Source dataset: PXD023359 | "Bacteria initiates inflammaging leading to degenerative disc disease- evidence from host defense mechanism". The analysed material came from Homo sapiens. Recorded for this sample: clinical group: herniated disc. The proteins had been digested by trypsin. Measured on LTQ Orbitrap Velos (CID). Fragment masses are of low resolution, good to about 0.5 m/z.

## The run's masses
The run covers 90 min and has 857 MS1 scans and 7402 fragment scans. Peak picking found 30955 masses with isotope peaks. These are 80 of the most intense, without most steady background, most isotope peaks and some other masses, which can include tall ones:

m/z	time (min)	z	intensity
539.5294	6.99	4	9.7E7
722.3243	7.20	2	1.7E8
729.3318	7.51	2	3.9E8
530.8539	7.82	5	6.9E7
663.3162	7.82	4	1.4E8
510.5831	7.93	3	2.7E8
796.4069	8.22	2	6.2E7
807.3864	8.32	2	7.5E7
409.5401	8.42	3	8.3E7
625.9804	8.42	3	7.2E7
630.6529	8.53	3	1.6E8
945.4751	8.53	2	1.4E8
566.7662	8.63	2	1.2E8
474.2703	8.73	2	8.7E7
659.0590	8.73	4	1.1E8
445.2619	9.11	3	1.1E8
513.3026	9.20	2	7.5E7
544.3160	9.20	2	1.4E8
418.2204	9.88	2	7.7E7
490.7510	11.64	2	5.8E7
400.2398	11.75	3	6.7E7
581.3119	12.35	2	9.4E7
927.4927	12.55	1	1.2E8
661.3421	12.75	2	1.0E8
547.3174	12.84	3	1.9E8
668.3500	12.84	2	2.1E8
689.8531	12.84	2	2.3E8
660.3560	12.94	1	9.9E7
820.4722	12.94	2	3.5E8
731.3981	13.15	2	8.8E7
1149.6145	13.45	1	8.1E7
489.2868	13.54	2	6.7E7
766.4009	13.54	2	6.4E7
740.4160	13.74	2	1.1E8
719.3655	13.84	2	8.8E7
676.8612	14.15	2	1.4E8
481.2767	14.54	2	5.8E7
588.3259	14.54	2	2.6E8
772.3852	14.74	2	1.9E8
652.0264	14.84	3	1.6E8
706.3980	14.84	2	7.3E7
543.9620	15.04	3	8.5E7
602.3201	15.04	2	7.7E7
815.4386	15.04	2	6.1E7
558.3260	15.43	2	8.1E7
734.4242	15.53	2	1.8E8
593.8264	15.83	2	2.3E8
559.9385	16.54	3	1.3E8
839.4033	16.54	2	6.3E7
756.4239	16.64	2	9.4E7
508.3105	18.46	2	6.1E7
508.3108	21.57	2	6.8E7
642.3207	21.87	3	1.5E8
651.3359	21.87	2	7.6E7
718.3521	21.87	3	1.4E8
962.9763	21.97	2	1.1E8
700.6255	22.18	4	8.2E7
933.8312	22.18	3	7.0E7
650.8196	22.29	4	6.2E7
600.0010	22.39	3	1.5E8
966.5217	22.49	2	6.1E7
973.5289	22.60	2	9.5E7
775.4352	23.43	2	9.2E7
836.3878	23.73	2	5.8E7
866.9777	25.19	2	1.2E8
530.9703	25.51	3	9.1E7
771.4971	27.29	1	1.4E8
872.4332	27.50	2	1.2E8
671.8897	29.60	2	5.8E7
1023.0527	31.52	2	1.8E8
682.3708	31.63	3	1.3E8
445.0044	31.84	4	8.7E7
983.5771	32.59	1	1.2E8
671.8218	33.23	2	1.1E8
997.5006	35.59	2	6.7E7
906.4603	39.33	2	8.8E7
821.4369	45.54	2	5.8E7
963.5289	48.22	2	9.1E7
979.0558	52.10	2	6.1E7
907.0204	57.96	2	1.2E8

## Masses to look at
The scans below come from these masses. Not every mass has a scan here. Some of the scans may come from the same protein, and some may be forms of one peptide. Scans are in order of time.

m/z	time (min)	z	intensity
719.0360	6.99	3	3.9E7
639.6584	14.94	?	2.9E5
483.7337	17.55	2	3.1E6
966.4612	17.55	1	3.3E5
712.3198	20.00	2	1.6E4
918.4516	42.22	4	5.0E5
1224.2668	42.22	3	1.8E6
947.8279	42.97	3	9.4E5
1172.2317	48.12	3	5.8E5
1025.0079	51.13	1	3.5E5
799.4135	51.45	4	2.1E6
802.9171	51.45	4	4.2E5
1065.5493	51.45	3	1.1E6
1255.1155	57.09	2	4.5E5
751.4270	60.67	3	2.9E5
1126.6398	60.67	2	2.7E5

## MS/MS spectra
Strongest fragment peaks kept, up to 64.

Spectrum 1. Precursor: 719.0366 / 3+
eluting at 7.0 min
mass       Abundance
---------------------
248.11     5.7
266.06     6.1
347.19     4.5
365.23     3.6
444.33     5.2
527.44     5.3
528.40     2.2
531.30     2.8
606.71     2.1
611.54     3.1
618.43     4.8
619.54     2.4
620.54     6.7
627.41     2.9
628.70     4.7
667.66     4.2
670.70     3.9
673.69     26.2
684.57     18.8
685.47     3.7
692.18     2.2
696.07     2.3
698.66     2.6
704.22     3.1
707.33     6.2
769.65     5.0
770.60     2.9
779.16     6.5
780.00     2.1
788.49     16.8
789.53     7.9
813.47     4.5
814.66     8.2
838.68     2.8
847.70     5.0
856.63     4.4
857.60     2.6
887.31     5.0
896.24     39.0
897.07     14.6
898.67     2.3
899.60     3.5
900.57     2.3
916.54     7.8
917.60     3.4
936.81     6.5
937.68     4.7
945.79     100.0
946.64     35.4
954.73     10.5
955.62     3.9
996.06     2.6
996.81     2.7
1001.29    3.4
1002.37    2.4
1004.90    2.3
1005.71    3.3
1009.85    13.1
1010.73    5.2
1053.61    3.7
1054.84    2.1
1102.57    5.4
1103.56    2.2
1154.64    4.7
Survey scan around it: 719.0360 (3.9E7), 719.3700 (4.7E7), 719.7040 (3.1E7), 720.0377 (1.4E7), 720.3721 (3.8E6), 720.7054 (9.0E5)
Suggested sequence: HKVYAC(+71.04)EVTHQGLSSPVTK
Confidence: 70%
Alternatives: none of these, probability 30%
From: Immunoglobulin kappa light chain (P0DOX7) (or a close relative), if the peptide is right
Fragment annotation: y4 at 444.33, y5 at 531.30, y8 at 788.49, y9 at 916.54, y10 at 1053.61, y10^2 at 527.44, y11 at 1154.64, y12^2 at 627.41, y15^2 at 814.66, y16^2 at 896.24, y17^2 at 945.79, y18^2 at 1009.85, y18^3 at 673.69, b3 at 365.23, b9 at 1102.57, b11^2 at 684.57, b15^2 at 856.63, b17^2 at 954.73, y8 isotope at 789.53, y9 isotope at 917.60, b9 isotope at 1103.56

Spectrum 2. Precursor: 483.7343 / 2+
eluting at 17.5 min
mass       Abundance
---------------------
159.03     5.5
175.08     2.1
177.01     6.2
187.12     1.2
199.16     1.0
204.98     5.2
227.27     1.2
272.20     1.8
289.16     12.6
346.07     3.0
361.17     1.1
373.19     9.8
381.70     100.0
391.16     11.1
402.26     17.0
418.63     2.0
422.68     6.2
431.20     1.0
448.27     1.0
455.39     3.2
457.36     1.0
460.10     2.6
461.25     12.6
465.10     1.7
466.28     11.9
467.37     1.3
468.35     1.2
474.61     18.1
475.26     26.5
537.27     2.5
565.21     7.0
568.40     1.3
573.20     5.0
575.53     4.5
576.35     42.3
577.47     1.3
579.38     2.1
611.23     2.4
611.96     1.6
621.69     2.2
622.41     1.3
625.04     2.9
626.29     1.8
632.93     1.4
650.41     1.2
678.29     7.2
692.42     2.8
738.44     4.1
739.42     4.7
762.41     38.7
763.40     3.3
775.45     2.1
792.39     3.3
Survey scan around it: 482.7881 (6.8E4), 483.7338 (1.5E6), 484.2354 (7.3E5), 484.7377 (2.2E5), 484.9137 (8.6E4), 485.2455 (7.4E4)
Suggested sequence: GFWC(+71.04)LNR
Confidence: 90%
From: Cartilage intermediate layer protein 1 (CILP, O75339) (or a close relative)
Fragment annotation: y1 at 175.08, y2 at 289.16, y3 at 402.26, y4 at 576.35, y5 at 762.41, y5^2 at 381.70, y6^2 at 455.39, b2 at 204.98, b3 at 391.16, b4 at 565.21, b5 at 678.29, b6 at 792.39, b3-H2O at 373.19, b6-NH3 at 775.45, a2 at 177.01, a4 at 537.27, precursor-H2O^2 at 474.61, W immonium at 159.03, y4 isotope at 577.47, y5 isotope at 763.40

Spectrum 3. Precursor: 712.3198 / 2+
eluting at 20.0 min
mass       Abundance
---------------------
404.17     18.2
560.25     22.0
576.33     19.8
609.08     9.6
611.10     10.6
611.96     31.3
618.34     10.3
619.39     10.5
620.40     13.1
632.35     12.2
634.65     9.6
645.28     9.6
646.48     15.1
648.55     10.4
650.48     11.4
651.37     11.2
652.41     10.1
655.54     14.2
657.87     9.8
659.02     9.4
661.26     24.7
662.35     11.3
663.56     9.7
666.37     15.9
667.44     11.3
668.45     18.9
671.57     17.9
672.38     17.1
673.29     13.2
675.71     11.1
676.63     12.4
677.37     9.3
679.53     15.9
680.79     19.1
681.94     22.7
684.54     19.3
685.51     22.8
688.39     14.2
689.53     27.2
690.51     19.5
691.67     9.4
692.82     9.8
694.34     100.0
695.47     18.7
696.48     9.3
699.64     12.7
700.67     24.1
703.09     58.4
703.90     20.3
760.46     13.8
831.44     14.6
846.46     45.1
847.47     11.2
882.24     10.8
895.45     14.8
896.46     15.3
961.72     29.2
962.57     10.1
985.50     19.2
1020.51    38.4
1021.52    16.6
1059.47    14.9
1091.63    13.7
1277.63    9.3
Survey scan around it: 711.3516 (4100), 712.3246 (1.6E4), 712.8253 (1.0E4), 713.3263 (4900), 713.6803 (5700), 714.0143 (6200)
Suggested sequence: KEKGNSTTDNSDQ
Confidence: 25%
Alternatives: (+57.02)-QDAQDLYEAGEK, probability 15%; none of these, probability 60%
Fragment annotation, taking the likeliest candidate: y12^2 at 648.55, b8 at 846.46, b12 at 1277.63, y6-H2O at 661.26, precursor-H2O^2 at 703.09, y6-H2O isotope at 662.35, b8 isotope at 847.47

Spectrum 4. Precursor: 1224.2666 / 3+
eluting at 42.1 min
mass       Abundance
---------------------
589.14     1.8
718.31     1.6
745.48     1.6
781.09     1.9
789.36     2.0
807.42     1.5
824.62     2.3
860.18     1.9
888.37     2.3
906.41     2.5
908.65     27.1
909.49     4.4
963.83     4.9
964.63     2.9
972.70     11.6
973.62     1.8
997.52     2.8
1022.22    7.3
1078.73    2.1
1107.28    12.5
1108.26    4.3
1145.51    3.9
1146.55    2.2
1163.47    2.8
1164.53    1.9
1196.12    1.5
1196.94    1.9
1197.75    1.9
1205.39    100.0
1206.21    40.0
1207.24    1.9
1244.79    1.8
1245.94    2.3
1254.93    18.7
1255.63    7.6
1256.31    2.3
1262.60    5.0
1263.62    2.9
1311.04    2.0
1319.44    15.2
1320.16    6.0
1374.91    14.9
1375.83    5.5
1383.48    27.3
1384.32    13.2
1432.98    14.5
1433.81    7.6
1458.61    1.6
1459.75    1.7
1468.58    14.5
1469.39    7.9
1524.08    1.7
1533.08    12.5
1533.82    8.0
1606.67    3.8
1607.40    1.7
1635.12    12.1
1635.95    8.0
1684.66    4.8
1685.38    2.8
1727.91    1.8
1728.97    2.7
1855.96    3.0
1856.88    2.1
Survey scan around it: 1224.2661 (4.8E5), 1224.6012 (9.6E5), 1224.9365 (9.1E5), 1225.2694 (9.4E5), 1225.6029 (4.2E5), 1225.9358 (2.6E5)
Suggested sequence: E(+14.02)C(+57.02)VGFEAVQEVPVGLVQPASATLYDYYNPERR
Confidence: 90%
From: Complement C4-B (C4B, P0C0L5) (or a close relative)
Fragment annotation: y7 at 997.52, y13^2 at 824.62, y15^2 at 908.65, y16^2 at 972.70, y18^2 at 1078.73, y19^2 at 1107.28, y21^2 at 1205.39, y22^2 at 1254.93, y23^2 at 1319.44, y24^2 at 1383.48, y25^2 at 1432.98, y26^2 at 1468.58, y27^2 at 1533.08, y29^2 at 1635.12, y30^2 at 1684.66, b8 at 906.41, b10 at 1163.47, b11 at 1262.60, b16 at 1727.91, b17 at 1855.96, b7-H2O at 789.36, b8-H2O at 888.37, b10-H2O at 1145.51, b10 isotope at 1164.53, b11 isotope at 1263.62, b17 isotope at 1856.88

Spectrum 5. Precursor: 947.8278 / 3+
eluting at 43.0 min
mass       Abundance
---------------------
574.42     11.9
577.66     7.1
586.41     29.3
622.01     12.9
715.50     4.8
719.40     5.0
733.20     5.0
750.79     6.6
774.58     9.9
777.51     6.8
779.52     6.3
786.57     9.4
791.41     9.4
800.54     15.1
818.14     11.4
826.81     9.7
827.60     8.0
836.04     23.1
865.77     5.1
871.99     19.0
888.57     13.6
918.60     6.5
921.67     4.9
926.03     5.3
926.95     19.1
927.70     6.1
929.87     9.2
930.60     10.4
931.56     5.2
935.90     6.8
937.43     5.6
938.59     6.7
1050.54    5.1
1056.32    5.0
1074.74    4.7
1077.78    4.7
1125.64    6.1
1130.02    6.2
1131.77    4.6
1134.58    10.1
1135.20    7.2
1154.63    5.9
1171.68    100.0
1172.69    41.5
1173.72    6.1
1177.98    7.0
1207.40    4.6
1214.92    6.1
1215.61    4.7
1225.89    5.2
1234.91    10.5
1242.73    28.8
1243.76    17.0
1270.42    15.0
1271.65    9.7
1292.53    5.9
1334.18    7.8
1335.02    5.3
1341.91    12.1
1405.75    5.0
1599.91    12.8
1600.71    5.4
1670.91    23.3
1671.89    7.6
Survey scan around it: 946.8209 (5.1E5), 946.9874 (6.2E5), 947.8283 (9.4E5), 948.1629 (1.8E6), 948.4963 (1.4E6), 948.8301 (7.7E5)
Suggested sequence: LQDGLLHITTC(+71.04)SFVAPWNSLSLAQR
Confidence: 70%
Alternatives: none of these, probability 30%
From: Metalloproteinase inhibitor 1 (TIMP1, P01033), if the peptide is right
Fragment annotation: y5 at 574.42, y7 at 774.58, y8 at 888.57, y10 at 1171.68, y10^2 at 586.41, y11 at 1242.73, y11^2 at 622.01, y12 at 1341.91, y16^2 at 926.03, y21^2 at 1214.92, b7 at 777.51, b14 at 1599.91, b14^2 at 800.54, b15 at 1670.91, b15^2 at 836.04, b20^2 at 1134.58, b22^2 at 1234.91, b23^2 at 1270.42, b24^2 at 1334.18, y10-NH3 at 1154.63, y14-H2O^2 at 779.52, b14-H2O^2 at 791.41, b20-H2O^2 at 1125.64, y10 isotope at 1172.69, y11 isotope at 1243.76, b14 isotope at 1600.71, b15 isotope at 1671.89

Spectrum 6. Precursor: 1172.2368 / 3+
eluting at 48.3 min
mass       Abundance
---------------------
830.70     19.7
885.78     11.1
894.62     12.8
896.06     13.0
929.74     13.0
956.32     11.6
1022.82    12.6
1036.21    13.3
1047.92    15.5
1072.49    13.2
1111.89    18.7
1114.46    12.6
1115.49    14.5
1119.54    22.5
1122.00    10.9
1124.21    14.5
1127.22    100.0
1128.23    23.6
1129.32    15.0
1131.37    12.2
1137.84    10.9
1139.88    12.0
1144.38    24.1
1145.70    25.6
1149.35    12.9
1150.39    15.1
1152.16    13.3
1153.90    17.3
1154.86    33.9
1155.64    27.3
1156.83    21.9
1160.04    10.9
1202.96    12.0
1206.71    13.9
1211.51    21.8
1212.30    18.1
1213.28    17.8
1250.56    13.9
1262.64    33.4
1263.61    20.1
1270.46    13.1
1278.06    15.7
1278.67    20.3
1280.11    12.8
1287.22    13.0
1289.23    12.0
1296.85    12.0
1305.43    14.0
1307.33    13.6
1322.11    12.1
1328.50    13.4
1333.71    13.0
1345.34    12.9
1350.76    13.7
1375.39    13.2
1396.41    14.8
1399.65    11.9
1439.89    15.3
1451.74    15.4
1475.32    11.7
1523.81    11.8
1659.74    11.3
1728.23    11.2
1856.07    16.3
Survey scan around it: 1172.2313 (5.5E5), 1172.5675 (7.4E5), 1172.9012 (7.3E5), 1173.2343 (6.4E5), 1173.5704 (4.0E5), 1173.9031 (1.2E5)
Suggested sequence: E(+14.02)C(+57.02)VGFEAVQEVPVGLVQPASATLYDYYNPER
Confidence: 15%
Alternatives: EC(+57.02)VGFE(+14.02)AVQEVPVGLVQPASATLYDYYNPER, probability 15%; EC(+57.02)VGFEAVQE(+14.02)VPVGLVQPASATLYDYYNPER, probability 5%; none of these, probability 65%
Same sequence; the site is what is uncertain.
From: Complement C4-B (C4B, P0C0L5) (or a close relative), if the peptide is right
Fragment annotation, taking the likeliest candidate: y7 at 956.32, y8 at 1119.54, y10 at 1333.71, y14 at 1659.74, y15^2 at 894.62, y20^2 at 1127.22, y23^2 at 1305.43, b11 at 1262.64, b17 at 1856.07, b24^2 at 1280.11, b11 isotope at 1263.61

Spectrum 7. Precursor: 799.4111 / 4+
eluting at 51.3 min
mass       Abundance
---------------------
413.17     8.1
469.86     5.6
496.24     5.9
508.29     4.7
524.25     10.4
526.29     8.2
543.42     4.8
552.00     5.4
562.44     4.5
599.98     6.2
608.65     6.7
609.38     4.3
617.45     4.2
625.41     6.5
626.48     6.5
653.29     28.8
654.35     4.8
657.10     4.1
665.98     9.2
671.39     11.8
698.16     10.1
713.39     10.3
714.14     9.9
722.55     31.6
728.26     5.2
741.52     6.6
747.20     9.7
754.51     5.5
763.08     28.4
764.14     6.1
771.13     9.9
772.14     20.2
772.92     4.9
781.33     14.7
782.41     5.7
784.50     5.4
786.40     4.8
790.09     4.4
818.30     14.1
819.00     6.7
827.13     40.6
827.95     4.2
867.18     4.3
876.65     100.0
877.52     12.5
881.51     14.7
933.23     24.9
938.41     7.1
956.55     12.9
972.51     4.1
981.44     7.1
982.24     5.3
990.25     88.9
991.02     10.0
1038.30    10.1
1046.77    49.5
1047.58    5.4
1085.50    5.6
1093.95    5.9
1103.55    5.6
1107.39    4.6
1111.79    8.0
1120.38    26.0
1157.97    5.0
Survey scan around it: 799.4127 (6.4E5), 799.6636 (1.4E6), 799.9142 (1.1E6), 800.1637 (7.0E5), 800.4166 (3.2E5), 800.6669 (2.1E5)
Suggested sequence: EVKGDLENAFLNLVQC(+57.02)IQNKPLYFADR
Confidence: 99%
From: Annexin A2 (ANXA2, P07355)
Fragment annotation: y4 at 508.29, y5 at 671.39, y6 at 784.50, y7 at 881.51, y13^2 at 827.13, y14^2 at 876.65, y15^2 at 933.23, y16^2 at 990.25, y17^2 at 1046.77, y17^3 at 698.16, y18^2 at 1120.38, y18^3 at 747.20, y19^3 at 771.13, b9 at 956.55, b10 at 1103.55, b12^2 at 665.98, b13^2 at 722.55, b14^2 at 772.14, b17^2 at 972.51, y5-H2O at 653.29, b6-NH3 at 625.41, b13-H2O^2 at 713.39, y12^2 or b14-H2O^2 at 763.08

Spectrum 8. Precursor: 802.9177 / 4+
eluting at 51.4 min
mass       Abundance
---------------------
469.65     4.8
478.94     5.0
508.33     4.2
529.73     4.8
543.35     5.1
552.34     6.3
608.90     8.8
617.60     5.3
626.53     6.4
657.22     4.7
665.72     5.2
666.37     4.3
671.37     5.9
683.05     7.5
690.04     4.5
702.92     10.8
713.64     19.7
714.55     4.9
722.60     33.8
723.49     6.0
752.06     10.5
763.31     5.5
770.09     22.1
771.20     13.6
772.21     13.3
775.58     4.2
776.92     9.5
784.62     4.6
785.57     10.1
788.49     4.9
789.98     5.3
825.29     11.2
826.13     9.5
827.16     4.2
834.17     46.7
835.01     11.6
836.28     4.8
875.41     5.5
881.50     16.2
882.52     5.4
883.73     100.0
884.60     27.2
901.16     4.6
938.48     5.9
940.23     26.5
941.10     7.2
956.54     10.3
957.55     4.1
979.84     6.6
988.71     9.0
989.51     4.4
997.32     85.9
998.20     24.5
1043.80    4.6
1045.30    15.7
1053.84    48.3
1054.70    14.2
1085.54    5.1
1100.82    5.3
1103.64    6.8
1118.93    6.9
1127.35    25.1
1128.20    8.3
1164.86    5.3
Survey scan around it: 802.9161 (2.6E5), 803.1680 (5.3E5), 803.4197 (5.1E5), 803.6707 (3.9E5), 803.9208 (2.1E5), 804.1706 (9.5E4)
Against scan 7, this peptide measures about 14.03 Da heavier. The peaks in common include that scan's b9, b10, b13^2, y4, y5 and y7. Shifted by that mass, divided by the ion's charge: that scan's y13^2 to 834.17, y14^2 to 883.73, y15^2 to 940.23, y16^2 to 997.32, y17^2 to 1053.84.
Suggested sequence: EVKGDLENAFLNLVQC(+71.04)IQNKPLYFADR
Confidence: 85%
Alternatives: none of these, probability 15%
From: Annexin A2 (ANXA2, P07355)
Fragment annotation: y4 at 508.33, y5 at 671.37, y7 at 881.50, y13^2 at 834.17, y14^2 at 883.73, y15^2 at 940.23, y16^2 at 997.32, y17^2 at 1053.84, y17^3 at 702.92, y18^2 at 1127.35, y18^3 at 752.06, b9 at 956.54, b10 at 1103.64, b11^2 at 608.90, b13^2 at 722.60, b18^2 at 1043.80, b19^2 at 1100.82, b20^2 at 1164.86, b20^3 at 776.92, b9-H2O at 938.48, b10-H2O at 1085.54, b13-H2O^2 at 713.64, y7 isotope at 882.52, b9 isotope at 957.55

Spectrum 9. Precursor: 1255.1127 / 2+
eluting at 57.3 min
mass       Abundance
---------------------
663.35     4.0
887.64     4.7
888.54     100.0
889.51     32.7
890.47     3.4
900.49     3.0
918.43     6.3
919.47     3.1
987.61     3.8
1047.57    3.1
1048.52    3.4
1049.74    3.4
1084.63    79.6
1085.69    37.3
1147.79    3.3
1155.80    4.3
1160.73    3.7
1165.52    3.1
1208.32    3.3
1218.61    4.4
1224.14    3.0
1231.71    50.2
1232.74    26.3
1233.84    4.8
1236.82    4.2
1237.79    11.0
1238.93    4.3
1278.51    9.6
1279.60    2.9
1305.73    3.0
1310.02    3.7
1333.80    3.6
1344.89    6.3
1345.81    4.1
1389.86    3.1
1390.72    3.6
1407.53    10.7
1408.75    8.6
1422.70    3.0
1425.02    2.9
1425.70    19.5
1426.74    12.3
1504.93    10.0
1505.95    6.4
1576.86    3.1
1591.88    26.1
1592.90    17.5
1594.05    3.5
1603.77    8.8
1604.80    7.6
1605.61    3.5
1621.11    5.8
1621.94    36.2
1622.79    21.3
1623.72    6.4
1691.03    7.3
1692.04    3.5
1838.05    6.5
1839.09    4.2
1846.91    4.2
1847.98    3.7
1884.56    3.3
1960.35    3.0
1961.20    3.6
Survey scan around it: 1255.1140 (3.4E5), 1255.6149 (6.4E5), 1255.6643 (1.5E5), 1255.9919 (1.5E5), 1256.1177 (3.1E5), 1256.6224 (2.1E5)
Suggested sequence: AQGQDGDFVSC(+57.02)IFPVPQLFDLR
Confidence: 99%
From: Collagen alpha-1(XVI) chain (COL16A1, Q07092)
Fragment annotation: y5 at 663.35, y7 at 888.54, y8 at 987.61, y9 at 1084.63, y10 at 1231.71, y11 at 1344.89, y12 at 1504.93, y13 at 1591.88, y14 at 1691.03, y15 at 1838.05, y20^2 at 1155.80, b9 at 918.43, b11 at 1165.52, b12 at 1278.51, b13 at 1425.70, b15 at 1621.94, b17 at 1846.91, b9-H2O at 900.49, b13-H2O at 1407.53, b15-H2O at 1603.77, y7 isotope at 889.51, b9 isotope at 919.47, y9 isotope at 1085.69, y10 isotope at 1232.74, b12 isotope at 1279.60, y11 isotope at 1345.81, b13 isotope at 1426.74, y12 isotope at 1505.95, y13 isotope at 1592.90, b15 isotope at 1622.79, y14 isotope at 1692.04, y15 isotope at 1839.09, b17 isotope at 1847.98

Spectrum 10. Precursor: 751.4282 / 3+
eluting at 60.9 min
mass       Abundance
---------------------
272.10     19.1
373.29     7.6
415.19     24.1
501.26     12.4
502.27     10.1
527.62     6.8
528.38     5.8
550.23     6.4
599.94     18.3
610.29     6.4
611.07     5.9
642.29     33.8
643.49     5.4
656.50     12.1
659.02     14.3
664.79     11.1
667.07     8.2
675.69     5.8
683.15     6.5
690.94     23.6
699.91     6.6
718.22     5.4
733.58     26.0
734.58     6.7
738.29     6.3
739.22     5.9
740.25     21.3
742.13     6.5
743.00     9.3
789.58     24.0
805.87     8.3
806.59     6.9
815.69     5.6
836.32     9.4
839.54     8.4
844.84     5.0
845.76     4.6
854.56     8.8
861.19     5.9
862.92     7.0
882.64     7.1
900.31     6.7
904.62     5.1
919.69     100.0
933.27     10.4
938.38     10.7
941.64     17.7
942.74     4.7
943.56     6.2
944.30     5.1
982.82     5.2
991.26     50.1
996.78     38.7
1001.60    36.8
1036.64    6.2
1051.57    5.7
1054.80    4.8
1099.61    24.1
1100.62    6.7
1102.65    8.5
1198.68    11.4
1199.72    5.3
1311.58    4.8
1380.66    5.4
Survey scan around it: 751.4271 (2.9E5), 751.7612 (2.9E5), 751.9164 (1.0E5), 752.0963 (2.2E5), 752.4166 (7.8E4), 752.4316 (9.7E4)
Suggested sequence: FLPSEQIQGVVISVINLE(+14.02)PR
Confidence: 90%
From: Cartilage intermediate layer protein 1 (CILP, O75339)
Fragment annotation: y2 at 272.10, y3 at 415.19, y5 at 642.29, y7 at 854.56, y8 at 941.64, y9 at 1054.80, y16^2 at 904.62, y18^2 at 996.78, b8 at 943.56, b10 at 1099.61, b10^2 at 550.23, b11 at 1198.68, b11^2 at 599.94, b12 at 1311.58, b12^2 at 656.50, b13^2 at 699.91, b15^2 at 805.87, b16^2 at 862.92, b17^2 at 919.69, b18^2 at 991.26, y9-H2O at 1036.64, b13-H2O^2 at 690.94, y5 isotope at 643.49, y8 isotope at 942.74, b10 isotope at 1100.62, b11 isotope at 1199.72

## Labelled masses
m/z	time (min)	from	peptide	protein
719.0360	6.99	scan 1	HKVYAC(+71.04)EVTHQGLSSPVTK (uncertain)	Immunoglobulin kappa light chain (P0DOX7) (or a close relative), if the peptide is right
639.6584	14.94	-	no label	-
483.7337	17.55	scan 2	GFWC(+71.04)LNR	CILP (or a close relative)
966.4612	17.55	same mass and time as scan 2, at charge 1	GFWC(+71.04)LNR	CILP (or a close relative)
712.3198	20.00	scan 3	KEKGNSTTDNSDQ (only a guess)	-
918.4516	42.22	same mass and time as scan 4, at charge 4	E(+14.02)C(+57.02)VGFEAVQEVPVGLVQPASATLYDYYNPERR	C4B (or a close relative)
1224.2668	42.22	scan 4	E(+14.02)C(+57.02)VGFEAVQEVPVGLVQPASATLYDYYNPERR	C4B (or a close relative)
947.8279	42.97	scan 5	LQDGLLHITTC(+71.04)SFVAPWNSLSLAQR (uncertain)	TIMP1, if the peptide is right
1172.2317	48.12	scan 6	E(+14.02)C(+57.02)VGFEAVQEVPVGLVQPASATLYDYYNPER (only a guess)	C4B (or a close relative), if the peptide is right
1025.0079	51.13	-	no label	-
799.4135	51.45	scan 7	EVKGDLENAFLNLVQC(+57.02)IQNKPLYFADR	ANXA2
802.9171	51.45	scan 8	EVKGDLENAFLNLVQC(+71.04)IQNKPLYFADR	ANXA2
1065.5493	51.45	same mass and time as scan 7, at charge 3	EVKGDLENAFLNLVQC(+57.02)IQNKPLYFADR	ANXA2
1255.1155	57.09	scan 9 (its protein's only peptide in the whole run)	AQGQDGDFVSC(+57.02)IFPVPQLFDLR	COL16A1 (rests on one peptide)
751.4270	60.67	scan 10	FLPSEQIQGVVISVINLE(+14.02)PR	CILP
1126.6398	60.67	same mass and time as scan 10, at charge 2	FLPSEQIQGVVISVINLE(+14.02)PR	CILP

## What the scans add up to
- Scans 2 and 10: 2 peptides of Cartilage intermediate layer protein 1 (CILP, O75339). These scans cover residues 116-122 and 764-783 of its 1184 residues. 1 of the peptides could also come from a close relative.